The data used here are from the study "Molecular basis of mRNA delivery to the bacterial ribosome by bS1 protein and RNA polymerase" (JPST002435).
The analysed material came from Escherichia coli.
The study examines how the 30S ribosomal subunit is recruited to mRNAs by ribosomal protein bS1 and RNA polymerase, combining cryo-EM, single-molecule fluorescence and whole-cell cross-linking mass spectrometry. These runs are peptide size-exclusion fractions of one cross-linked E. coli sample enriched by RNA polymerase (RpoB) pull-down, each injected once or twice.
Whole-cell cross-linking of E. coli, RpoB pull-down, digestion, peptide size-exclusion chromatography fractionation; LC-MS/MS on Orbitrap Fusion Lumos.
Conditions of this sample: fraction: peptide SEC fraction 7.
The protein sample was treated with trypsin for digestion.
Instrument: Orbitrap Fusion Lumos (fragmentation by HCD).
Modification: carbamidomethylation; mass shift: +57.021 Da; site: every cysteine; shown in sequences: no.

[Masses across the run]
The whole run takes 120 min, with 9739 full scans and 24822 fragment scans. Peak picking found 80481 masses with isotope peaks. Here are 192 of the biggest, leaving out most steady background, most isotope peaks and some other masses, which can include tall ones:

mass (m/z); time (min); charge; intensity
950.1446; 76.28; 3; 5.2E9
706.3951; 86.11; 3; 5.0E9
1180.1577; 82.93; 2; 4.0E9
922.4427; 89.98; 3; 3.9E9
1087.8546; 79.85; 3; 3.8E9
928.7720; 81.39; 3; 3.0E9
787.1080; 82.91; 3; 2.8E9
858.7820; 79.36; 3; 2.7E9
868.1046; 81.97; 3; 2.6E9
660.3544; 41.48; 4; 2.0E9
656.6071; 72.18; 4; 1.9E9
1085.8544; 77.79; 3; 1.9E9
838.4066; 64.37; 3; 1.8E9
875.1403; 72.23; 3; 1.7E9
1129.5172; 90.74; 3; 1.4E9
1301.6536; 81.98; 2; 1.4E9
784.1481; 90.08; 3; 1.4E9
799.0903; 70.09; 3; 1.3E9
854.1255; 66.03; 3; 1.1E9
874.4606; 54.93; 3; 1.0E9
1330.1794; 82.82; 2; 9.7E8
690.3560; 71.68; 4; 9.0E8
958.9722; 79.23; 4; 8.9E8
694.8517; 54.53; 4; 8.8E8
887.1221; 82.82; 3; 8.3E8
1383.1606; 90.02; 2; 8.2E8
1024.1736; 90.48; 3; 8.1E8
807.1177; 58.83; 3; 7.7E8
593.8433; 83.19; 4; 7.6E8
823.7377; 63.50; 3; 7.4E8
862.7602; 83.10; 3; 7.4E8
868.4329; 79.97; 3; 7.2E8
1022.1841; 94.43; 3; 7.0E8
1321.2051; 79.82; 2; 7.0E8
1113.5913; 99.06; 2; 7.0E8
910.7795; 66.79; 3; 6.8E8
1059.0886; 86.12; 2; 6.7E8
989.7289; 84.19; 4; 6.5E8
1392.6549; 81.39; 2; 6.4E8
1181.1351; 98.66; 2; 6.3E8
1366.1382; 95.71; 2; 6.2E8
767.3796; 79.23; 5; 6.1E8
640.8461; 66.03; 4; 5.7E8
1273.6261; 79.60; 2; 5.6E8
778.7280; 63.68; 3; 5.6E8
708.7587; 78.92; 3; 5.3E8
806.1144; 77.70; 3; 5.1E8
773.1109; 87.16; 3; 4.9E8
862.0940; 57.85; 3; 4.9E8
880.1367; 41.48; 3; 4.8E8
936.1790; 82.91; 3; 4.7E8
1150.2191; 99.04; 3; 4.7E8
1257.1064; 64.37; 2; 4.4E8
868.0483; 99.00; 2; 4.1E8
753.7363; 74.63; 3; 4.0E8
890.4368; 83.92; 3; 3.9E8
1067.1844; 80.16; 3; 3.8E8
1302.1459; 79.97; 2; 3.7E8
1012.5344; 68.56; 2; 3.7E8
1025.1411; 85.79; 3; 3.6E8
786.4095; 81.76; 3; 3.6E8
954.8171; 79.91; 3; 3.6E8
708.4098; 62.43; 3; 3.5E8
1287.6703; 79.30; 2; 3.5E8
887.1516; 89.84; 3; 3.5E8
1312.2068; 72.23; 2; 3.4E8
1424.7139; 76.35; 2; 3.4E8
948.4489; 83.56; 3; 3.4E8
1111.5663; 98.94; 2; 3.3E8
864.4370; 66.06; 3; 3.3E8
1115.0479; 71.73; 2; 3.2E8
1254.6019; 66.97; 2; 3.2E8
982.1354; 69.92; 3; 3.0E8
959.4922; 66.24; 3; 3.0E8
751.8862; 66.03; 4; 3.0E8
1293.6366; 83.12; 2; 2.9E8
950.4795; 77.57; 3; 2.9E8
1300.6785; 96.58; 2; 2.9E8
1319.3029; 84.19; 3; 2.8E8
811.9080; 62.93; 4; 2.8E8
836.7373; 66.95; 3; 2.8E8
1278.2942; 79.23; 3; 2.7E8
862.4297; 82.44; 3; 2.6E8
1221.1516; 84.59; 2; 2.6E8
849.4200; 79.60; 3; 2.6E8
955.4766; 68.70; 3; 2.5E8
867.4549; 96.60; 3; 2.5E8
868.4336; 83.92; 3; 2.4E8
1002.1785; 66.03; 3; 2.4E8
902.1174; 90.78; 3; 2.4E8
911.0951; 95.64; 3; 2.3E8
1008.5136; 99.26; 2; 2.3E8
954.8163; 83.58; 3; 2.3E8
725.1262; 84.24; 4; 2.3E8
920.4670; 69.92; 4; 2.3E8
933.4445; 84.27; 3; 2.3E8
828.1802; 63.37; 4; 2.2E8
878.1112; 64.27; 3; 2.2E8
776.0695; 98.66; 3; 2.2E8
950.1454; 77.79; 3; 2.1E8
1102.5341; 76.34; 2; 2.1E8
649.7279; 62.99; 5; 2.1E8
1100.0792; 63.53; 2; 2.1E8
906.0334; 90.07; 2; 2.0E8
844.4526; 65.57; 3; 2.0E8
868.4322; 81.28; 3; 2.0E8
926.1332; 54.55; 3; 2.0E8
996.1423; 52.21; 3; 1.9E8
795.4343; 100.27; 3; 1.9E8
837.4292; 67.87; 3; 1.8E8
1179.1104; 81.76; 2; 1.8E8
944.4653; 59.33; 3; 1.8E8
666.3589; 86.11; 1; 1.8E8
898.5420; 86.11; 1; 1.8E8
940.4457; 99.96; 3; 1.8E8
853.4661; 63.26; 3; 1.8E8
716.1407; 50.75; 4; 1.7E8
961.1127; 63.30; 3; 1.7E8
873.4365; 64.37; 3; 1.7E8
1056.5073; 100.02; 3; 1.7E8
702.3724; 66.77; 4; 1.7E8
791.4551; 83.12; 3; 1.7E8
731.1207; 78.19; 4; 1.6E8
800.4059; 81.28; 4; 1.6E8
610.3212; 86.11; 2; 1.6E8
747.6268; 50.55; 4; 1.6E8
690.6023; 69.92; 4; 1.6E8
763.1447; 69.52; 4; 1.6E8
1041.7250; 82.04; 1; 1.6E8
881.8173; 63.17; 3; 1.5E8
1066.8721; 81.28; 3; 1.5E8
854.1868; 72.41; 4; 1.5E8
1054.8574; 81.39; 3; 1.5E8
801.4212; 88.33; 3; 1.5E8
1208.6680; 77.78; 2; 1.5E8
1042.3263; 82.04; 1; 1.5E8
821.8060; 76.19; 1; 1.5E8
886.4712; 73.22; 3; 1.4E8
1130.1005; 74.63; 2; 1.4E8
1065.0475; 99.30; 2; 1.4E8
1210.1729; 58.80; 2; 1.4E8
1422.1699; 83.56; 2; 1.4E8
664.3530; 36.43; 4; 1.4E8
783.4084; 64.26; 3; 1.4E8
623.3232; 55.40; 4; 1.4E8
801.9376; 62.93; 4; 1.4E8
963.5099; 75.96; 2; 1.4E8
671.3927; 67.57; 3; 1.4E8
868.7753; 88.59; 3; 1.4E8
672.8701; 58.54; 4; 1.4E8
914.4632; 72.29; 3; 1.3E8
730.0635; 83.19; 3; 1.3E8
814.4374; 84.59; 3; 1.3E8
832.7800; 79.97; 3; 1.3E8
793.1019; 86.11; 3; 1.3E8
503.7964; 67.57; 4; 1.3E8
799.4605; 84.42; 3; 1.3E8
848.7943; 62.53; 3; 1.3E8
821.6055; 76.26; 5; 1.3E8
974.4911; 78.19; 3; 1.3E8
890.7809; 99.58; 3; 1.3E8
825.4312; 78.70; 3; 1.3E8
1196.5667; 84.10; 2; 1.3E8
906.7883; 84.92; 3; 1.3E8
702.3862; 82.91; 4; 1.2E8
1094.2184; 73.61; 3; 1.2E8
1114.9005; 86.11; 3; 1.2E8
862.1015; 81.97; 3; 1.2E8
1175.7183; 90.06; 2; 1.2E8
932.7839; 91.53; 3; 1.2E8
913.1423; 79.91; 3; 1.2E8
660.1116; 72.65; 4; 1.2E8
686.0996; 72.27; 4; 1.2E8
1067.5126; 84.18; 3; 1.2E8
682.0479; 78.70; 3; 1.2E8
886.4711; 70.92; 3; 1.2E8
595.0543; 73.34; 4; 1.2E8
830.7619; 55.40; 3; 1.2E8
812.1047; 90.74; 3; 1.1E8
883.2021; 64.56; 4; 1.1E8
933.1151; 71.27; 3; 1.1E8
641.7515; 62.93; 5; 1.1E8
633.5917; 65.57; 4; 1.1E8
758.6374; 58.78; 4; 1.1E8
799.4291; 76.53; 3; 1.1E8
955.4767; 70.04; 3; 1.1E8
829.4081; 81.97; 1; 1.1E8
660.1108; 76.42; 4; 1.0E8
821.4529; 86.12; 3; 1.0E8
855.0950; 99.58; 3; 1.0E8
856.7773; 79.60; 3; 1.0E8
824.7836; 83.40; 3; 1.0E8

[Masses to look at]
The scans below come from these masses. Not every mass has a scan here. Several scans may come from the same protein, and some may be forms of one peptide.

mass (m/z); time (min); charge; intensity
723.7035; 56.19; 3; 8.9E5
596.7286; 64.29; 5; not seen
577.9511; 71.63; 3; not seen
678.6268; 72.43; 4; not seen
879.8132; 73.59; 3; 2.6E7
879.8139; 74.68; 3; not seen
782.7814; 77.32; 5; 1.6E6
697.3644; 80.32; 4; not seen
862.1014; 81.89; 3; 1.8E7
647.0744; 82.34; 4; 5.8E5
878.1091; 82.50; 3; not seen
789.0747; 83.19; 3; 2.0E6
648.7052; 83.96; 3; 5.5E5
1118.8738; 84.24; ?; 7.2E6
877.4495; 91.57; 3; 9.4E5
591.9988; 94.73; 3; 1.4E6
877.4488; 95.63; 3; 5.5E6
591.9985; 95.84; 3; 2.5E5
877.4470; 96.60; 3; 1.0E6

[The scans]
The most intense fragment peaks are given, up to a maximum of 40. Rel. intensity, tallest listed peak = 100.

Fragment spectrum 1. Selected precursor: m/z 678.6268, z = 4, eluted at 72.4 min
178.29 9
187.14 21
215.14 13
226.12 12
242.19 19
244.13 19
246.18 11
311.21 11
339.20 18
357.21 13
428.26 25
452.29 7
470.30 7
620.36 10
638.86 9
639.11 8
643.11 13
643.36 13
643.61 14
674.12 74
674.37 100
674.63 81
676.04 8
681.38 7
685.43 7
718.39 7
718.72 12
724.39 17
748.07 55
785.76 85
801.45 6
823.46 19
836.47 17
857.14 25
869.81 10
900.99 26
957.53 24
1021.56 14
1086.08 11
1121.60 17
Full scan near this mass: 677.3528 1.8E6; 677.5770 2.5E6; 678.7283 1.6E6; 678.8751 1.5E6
Labelled peaks: y2 +VK 246.18, y7²⁺ 428.26, y10²⁺ +LRD 620.36, y14²⁺ 836.47, y15²⁺ +E 900.99, y16²⁺ +L 957.53, y17²⁺ +Q 1021.56, y17³⁺ 681.38, y18²⁺ +E 1086.08, y18³⁺ 724.39, y19²⁺ +A 1121.60, y19³⁺ 748.07, y20³⁺ +L 785.76, y21³⁺ +I 823.46, y22³⁺ +T 857.14, y22⁴⁺ 643.11, b3 +AAT 244.13, b4 +I 357.21, b5 +L 470.30, b3-H2O 226.12, b4-H2O 339.20, b5-H2O 452.29, precursor-H2O⁴⁺ 674.12, precursor-NH3⁴⁺ 674.37, internal TI-CO 187.14, internal TI 215.14, y22⁴⁺ iso1 643.36, y22⁴⁺ iso2 643.61, precursor-NH3⁴⁺ iso1 674.63
Best hit: AATILAEQLEAFVDLRDVRQPEVK
Match probability: 99%
Runners-up: none close

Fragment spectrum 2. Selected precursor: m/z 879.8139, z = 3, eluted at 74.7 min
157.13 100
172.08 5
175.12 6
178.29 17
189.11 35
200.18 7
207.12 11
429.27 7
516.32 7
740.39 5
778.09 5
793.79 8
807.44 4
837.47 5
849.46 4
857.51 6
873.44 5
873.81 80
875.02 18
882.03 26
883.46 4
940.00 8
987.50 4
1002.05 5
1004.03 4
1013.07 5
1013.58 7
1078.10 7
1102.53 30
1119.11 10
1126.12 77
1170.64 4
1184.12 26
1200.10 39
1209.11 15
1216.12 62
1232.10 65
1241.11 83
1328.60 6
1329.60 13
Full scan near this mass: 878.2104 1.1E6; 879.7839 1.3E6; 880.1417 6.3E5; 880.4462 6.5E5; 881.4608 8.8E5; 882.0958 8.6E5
Labelled peaks: no ion series assigned
Best hit: none found

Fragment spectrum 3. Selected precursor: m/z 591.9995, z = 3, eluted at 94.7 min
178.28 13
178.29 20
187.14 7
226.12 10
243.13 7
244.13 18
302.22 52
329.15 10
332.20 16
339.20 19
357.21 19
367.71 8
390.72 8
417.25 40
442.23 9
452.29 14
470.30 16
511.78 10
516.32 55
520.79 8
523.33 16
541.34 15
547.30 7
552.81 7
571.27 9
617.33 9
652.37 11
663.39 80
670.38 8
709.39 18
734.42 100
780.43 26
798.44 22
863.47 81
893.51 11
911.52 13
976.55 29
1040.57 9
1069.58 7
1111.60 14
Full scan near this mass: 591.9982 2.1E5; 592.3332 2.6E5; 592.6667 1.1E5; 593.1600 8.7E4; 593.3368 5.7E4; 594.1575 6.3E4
Relative to scan 1, the neutral mass is about 937.50 Da lighter. Shared peaks include that scan's b3, b4 and b5. Shifted by that mass, divided by the ion's charge: that scan's y14²⁺ to 367.71 (y6²⁺ here), y17²⁺ to 552.81 (y9²⁺ here), y18²⁺ to 617.33 (y10²⁺ here).
Labelled peaks: y2 +LR(me) 302.22, y3 +D 417.25, y4 +V 516.32, y5 +F 663.39, y5²⁺ 332.20, y6 +A 734.42, y6²⁺ 367.71, y7 +E 863.47, y8 +L 976.55, y9²⁺ +Q 552.81, y10²⁺ +E 617.33, y12²⁺ +LA 709.39, b3 +AAT 244.13, b4 +I 357.21, b5 +L 470.30, b6 +A 541.34, b7 +E 670.38, b8 +Q 798.44, b9 +L 911.52, b10 +E 1040.57, b11 +A 1111.60, b3-H2O 226.12, b4-H2O 339.20, b5-H2O 452.29, b6-H2O 523.33, b7-H2O 652.37, b8-H2O 780.43, b9-H2O 893.51, internal LE 243.13, internal AEQ 329.15, internal LAEQ 442.23
Best hit: AATILAEQLEAFVDLR(me)
Match probability: 80%
Runners-up: AATILAEQLEAFVD(me)LR (prob. 10%)
Same sequence; the site is what is uncertain.

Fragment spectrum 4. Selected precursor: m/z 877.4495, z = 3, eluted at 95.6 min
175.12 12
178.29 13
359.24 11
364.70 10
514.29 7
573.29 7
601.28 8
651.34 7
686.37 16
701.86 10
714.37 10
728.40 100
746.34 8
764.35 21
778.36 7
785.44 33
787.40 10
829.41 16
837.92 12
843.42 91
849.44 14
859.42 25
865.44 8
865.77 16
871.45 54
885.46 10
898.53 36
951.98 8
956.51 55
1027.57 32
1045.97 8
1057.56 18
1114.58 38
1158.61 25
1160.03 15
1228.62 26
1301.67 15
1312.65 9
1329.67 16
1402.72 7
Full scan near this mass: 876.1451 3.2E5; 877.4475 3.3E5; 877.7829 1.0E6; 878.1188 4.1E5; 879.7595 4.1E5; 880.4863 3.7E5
Labelled peaks: y1 +R 175.12, y3 +AI 359.24, y6 +PE(me)E 728.40, y6²⁺ 364.70, y7 +D 843.42, y8 +I 956.51, y9 +T 1057.56, y10 +G 1114.58, y11 +N 1228.62, y12 +T 1329.67, b5 573.29, b6 +L 686.37, b7 +V 785.44, b8 +I 898.53, b9 +E 1027.57, b9²⁺ 514.29, b10 +M 1158.61, b11 +E(me) 1301.67, b11²⁺ 651.34, b12 +T 1402.72, b12²⁺ 701.86, b14²⁺ +NG 787.40, b15²⁺ +T 837.92, b17²⁺ +ID 951.98, y12-NH3 1312.65, b15-NH3²⁺ 829.41, b16-H2O²⁺ 885.46, precursor-H2O³⁺ 871.45
Best hit: TDLDKLVIEME(me)TNGTIDPE(me)EAIR
Match probability: 45%
Runners-up: TDLDKLVIEME(me)TNGTIDPEE(me)AIR (prob. 45%)
Same sequence; the site is what is uncertain.

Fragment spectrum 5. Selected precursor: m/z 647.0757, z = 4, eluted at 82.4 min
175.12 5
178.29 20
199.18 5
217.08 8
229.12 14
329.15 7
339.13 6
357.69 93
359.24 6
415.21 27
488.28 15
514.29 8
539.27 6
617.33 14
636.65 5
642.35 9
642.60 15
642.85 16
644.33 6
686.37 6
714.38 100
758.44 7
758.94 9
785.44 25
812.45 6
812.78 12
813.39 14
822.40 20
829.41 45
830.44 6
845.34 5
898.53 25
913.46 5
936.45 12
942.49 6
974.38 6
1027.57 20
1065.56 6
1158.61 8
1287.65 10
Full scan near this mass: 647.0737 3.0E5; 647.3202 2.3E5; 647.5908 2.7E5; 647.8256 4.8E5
Labelled peaks: y1 +R 175.12, y3 +AI 359.24, y4 +E 488.28, y5 +E 617.33, y6 +P 714.38, y6²⁺ 357.69, y7 +D 829.41, y7²⁺ 415.21, y8 +I 942.49, b2 +TD 217.08, b6 686.37, b7 +V 785.44, b8 +I 898.53, b9 +E 1027.57, b9²⁺ 514.29, b10 +M 1158.61, b11 +E 1287.65, b11²⁺ 644.33, b15²⁺ 822.40, b17²⁺ +ID 936.45, b15-H2O²⁺ 813.39, internal DL 229.12
Best hit: TDLDKLVIEMETN(-nh3)GTIDPEEAIR
Match probability: 70%
Runners-up: none close

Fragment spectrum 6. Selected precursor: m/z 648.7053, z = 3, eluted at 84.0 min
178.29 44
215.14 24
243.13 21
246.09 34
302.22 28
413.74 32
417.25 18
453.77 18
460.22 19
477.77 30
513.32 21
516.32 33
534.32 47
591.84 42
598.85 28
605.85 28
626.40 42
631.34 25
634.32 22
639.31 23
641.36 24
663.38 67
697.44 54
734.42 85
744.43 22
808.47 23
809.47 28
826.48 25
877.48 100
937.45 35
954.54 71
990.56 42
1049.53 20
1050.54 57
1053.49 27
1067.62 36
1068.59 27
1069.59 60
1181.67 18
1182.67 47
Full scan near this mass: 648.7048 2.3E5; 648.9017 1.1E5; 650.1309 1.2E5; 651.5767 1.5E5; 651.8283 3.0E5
Labelled peaks: y2 +LR(me) 302.22, y3 +D 417.25, y4 +V 516.32, y5 +F 663.38, y6 +A 734.42, y7 +E(me) 877.48, y8 +L 990.56, b5 513.32, b6 +L 626.40, b7 +A 697.44, b8 +E 826.48, b8²⁺ 413.74, b9 +Q 954.54, b9²⁺ 477.77, b10 +L 1067.62, b10²⁺ 534.32, b11²⁺ +E(me) 605.85, b12²⁺ +A 641.36, b8-H2O 808.47, internal TI 215.14
Best hit: RAATILAEQLE(me)AFVDLR(me)
Match probability: 60%
Runners-up: RAATILAEQLE(me)AFVD(me)LR (prob. 25%)
Same sequence; the site is what is uncertain.

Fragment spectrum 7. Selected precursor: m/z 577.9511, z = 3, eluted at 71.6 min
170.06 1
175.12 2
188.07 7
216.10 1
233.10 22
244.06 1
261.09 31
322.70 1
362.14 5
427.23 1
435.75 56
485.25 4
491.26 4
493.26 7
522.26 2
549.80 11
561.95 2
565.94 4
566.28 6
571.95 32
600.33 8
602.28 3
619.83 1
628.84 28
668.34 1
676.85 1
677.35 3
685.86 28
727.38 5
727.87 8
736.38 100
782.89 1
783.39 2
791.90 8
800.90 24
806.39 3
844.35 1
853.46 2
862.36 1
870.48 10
Labelled peaks: y1 +R 175.12, y5²⁺ 322.70, y7 +PE 870.48, y7²⁺ 435.75, y8²⁺ +D 493.26, y9²⁺ +I 549.80, y10²⁺ +T 600.33, y11²⁺ +G 628.84, y12²⁺ +N 685.86, y13²⁺ +T 736.38, y13³⁺ 491.26, y14²⁺ +E 800.90, b2 +ME 261.09, b3 +T 362.14, b8 862.36, y7-NH3 853.46, y7-NH3²⁺ 427.23, y11-H2O²⁺ 619.83, y12-H2O²⁺ 676.85, y12-NH3²⁺ 677.35, y13-H2O²⁺ 727.38, y13-NH3²⁺ 727.87, y14-H2O²⁺ 791.90, b8-H2O 844.35, a2 233.10, precursor-H2O³⁺ 571.95, internal TN 216.10
Best hit: METNGTIDPEEAIRR
Match probability: 99%
Runners-up: none close

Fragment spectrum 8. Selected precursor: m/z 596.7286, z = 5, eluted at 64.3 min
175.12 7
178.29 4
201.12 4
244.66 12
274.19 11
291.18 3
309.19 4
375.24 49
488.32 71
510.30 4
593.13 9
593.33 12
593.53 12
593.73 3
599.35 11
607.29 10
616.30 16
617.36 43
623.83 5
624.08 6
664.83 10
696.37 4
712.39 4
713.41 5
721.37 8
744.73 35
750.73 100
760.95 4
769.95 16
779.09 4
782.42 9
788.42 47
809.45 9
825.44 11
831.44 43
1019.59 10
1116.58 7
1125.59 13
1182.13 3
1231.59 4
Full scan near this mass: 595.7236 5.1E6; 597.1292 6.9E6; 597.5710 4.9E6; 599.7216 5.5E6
Labelled peaks: y1 +R 175.12, y2 +V 274.19, y3 +T 375.24, y4 +L 488.32, y4²⁺ 244.66, y5 +E 617.36, y5²⁺ 309.19, y12²⁺ 713.41, y13²⁺ +L 769.95, b10 1231.59, b10²⁺ 616.30, b11²⁺ +P 664.83, b12²⁺ +I 721.37, b18³⁺ 712.39, b19²⁺ +D 1125.59, b19³⁺ 750.73, b20²⁺ +L 1182.13, b20³⁺ 788.42, b21³⁺ +E 831.44, y5-H2O 599.35, y13-H2O²⁺ 760.95, b10-H2O²⁺ 607.29, b19-H2O²⁺ 1116.58, a2 201.12, precursor-H2O⁵⁺ 593.13, precursor-NH3⁵⁺ 593.33, precursor-NH3⁵⁺ iso1 593.53, precursor-NH3⁵⁺ iso2 593.73
Best hit: EVKEEKPEFDPILLRPVDDLELTVR
Match probability: 90%
Runners-up: none close

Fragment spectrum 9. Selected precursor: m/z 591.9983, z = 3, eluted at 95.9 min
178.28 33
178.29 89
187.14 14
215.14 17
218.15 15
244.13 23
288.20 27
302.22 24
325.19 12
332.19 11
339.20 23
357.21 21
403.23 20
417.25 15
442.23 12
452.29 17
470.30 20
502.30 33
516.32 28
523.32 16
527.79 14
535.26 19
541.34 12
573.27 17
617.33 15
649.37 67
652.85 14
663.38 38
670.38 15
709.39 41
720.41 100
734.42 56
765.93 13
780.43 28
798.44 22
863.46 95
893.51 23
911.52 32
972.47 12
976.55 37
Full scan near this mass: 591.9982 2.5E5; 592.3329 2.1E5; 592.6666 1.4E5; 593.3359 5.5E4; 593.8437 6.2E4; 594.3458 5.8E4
Relative to scan 1, the neutral mass is about 937.51 Da lighter. Recurring here: that scan's b3, b4 and b5. Moved by the same mass, divided by the ion's charge: that scan's y18²⁺ to 617.33 (y10²⁺ here), y19²⁺ to 652.85 (y11²⁺ here).
Labelled peaks: y2 +LR 288.20, y3 +D 403.23, y4 +V 502.30, y5 +F 649.37, y5²⁺ 325.19, y6 +A 720.41, y7 +E(me) 863.46, y8 +L 976.55, y10²⁺ +EQ 617.33, y11²⁺ +A 652.85, y12²⁺ +L 709.39, y13²⁺ +I 765.93, b3 +AAT 244.13, b4 +I 357.21, b5 +L 470.30, b6 +A 541.34, b7 +E 670.38, b8 +Q 798.44, b9 +L 911.52, b4-H2O 339.20, b5-H2O 452.29, b6-H2O 523.32, b8-H2O 780.43, b9-H2O 893.51, internal TI-CO 187.14, internal TI 215.14, internal LAEQ 442.23
Best hit: AATILAEQLE(me)AFVDLR
Match probability: 75%
Runners-up: AATILAEQLEAFVD(me)LR (prob. 10%)
Same sequence; the site is what is uncertain.

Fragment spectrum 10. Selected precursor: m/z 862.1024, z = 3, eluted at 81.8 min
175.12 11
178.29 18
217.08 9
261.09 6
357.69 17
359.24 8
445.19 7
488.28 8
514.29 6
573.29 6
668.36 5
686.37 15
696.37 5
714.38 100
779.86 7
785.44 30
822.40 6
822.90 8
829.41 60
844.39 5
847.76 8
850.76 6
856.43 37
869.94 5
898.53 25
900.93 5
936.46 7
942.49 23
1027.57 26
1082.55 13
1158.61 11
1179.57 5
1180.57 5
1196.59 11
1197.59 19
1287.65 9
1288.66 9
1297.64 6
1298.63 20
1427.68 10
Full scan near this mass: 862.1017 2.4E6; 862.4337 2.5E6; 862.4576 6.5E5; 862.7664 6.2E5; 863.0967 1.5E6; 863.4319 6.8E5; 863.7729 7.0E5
Labelled peaks: y1 +R 175.12, y3 +AI 359.24, y4 +E 488.28, y6 +PE 714.38, y6²⁺ 357.69, y7 +D 829.41, y8 +I 942.49, y10 +GT(-h2o) 1082.55, y11 +N 1196.59, y12 +T 1297.64, b2 +TD 217.08, b4 +LD 445.19, b5 +K 573.29, b6 +L 686.37, b7 +V 785.44, b8 +I 898.53, b9 +E 1027.57, b9²⁺ 514.29, b10 +M 1158.61, b11 +E 1287.65, y6-H2O 696.37, y11-NH3 1179.57, b6-H2O 668.36, b16-NH3²⁺ 869.94, precursor-NH3³⁺ 856.43, internal EM 261.09, y11-NH3 iso1 1180.57, b11 iso1 1288.66
Best hit: TDLDKLVIEMETNGT(-h2o)IDPEEAIR
Match probability: 85%
Runners-up: none close

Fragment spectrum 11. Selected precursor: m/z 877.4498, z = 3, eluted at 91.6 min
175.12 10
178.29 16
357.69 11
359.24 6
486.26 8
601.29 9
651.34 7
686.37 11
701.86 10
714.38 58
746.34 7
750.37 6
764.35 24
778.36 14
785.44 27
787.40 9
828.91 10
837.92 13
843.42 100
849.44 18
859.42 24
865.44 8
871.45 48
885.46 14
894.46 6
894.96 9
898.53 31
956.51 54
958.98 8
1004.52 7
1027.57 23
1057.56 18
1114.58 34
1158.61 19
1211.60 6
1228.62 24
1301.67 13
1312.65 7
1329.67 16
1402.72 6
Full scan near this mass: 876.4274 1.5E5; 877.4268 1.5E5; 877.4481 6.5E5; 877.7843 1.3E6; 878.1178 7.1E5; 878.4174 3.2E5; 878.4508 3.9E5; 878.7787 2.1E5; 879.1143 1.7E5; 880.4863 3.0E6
Labelled peaks: no ion series assigned
Best hit: no peptide assigned

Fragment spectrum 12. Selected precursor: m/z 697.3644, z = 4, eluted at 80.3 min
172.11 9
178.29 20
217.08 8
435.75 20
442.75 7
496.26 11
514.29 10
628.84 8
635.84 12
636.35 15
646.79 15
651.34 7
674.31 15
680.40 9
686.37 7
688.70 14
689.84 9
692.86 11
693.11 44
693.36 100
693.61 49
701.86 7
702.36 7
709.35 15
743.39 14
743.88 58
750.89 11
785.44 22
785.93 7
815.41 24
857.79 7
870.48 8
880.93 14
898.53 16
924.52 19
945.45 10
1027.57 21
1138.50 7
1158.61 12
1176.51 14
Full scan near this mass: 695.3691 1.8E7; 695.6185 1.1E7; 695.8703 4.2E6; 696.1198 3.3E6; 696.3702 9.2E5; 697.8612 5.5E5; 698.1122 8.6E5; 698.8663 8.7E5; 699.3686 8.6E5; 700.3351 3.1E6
Labelled peaks: no ion series assigned
Best hit: no reliable match

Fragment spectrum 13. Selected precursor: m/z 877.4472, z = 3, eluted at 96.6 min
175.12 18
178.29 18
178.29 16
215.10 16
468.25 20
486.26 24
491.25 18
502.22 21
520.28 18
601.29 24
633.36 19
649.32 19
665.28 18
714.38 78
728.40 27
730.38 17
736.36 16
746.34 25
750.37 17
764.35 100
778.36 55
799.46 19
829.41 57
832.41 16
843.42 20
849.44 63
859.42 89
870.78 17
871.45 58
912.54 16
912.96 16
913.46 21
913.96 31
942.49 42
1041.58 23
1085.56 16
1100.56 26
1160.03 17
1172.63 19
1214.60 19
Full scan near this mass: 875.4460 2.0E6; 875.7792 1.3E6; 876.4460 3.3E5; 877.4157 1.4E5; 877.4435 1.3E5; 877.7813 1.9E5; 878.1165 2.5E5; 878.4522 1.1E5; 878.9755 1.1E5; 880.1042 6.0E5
Labelled peaks: y1 +R 175.12, y6 714.38, y7 +D 829.41, y8 +I 942.49, y10 +GT 1100.56, y11 +N 1214.60, b7 799.46, b8 +I 912.54, b9 +E 1041.58, b10 +M 1172.63, y12-H2O²⁺ 649.32, precursor-H2O³⁺ 871.45, internal D(me)LDK 486.26
Best hit: TD(me)LDKLVIEME(me)TNGTIDPEEAIR
Match probability: 15%
Runners-up: TDLD(me)KLVIEME(me)TNGTIDPEEAIR (prob. 15%); TDLDK(me)LVIEME(me)TNGTIDPEEAIR (prob. 5%)
Same sequence; the site is what is uncertain.

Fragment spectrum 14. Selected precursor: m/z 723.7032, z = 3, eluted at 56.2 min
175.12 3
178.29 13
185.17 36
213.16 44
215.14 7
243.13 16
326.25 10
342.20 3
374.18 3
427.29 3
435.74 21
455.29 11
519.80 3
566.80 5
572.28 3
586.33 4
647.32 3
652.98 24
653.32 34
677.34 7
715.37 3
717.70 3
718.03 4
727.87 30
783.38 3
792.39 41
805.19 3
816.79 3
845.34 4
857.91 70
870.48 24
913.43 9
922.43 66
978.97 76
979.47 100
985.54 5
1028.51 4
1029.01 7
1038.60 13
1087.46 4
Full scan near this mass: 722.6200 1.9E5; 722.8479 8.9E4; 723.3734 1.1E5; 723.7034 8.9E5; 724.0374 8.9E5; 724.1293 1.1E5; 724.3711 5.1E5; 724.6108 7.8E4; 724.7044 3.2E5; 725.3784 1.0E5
Compared with scan 7, this peptide measures about 437.26 Da heavier. Recurring here: that scan's y1, y7 and y7²⁺.
Labelled peaks: y1 +R 175.12, y7 870.48, y7²⁺ 435.74, y12²⁺ 677.34, y13²⁺ +T 727.87, y14²⁺ +E 792.39, y15²⁺ +M 857.91, y16²⁺ +E 922.43, y17²⁺ +I 978.97, y17³⁺ 652.98, y18²⁺ +V 1028.51, b2 +LV 213.16, b3 +I 326.25, b4 +E 455.29, b5 +M 586.33, b6 +E 715.37, y14-H2O²⁺ 783.38, a2 185.17, a4 427.29, precursor-H2O³⁺ 717.70, precursor-NH3³⁺ 718.03, internal TI 215.14, internal IE 243.13, internal VIE 342.20, internal IEM 374.18, y17³⁺ iso1 653.32, y17²⁺ iso1 979.47, y18²⁺ iso1 1029.01
Best hit: LVIEMETN(-nh3)GTIDPEEAIRR
Match probability: 70%
Runners-up: none close

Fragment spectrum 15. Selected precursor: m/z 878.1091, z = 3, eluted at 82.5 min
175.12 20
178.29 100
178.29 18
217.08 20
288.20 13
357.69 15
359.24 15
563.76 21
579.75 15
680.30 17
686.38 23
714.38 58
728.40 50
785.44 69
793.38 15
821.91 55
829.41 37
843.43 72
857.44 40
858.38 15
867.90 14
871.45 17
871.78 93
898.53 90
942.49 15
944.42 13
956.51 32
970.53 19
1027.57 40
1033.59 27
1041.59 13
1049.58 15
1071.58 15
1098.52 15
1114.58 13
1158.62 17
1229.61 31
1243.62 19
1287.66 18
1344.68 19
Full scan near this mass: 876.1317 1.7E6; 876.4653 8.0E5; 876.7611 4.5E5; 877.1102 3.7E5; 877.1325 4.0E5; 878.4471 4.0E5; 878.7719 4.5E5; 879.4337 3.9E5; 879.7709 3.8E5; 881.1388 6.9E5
Labelled peaks: no ion series assigned
Best hit: no confident match

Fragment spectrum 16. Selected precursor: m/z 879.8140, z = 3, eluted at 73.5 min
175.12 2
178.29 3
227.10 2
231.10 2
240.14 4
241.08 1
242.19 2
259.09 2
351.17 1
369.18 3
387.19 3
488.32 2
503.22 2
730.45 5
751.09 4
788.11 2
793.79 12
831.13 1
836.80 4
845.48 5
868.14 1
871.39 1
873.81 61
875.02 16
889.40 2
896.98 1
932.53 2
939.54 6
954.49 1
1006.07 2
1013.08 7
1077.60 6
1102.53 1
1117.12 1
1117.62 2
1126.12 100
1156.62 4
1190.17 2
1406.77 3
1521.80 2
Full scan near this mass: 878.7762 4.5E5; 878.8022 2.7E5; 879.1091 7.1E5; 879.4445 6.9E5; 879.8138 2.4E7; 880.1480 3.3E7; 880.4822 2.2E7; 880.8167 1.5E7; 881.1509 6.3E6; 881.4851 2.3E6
Labelled peaks: no ion series assigned
Best hit: no confident match

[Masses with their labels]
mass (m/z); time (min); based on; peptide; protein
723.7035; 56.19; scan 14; LVIEMETN(-nh3)GTIDPEEAIRR (uncertain); rpoA, if the peptide is right
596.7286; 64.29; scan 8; EVKEEKPEFDPILLRPVDDLELTVR; rpoA
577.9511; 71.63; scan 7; METNGTIDPEEAIRR; rpoA
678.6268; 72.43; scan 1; AATILAEQLEAFVDLRDVRQPEVK; rpoA
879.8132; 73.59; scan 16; unknown; -
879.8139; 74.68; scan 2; unknown; -
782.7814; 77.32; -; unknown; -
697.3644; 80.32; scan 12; unknown; -
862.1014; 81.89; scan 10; TDLDKLVIEMETNGT(-h2o)IDPEEAIR; rpoA
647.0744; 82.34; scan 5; TDLDKLVIEMETN(-nh3)GTIDPEEAIR (uncertain); rpoA, if the peptide is right
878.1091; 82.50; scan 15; unknown; -
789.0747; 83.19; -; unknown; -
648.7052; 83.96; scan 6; RAATILAEQLE(me)AFVDLR(me) (site uncertain); rpoA
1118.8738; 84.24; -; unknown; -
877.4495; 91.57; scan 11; unknown; -
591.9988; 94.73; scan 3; AATILAEQLEAFVDLR(me) (site uncertain); rpoA
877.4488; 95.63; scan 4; TDLDKLVIEME(me)TNGTIDPE(me)EAIR (site uncertain); rpoA
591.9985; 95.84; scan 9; AATILAEQLE(me)AFVDLR (site uncertain); rpoA
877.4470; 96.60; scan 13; TD(me)LDKLVIEME(me)TNGTIDPEEAIR (only a guess); rpoA, if the peptide is right

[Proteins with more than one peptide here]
- Scans 1, 3, 4, 6, 7, 8, 9 and 10: 6 peptides of DNA-directed RNA polymerase subunit alpha (rpoA, P0A7Z6). These scans cover residues 196-265 of its 329 residues. Scans 5, 13 and 14 may belong here too.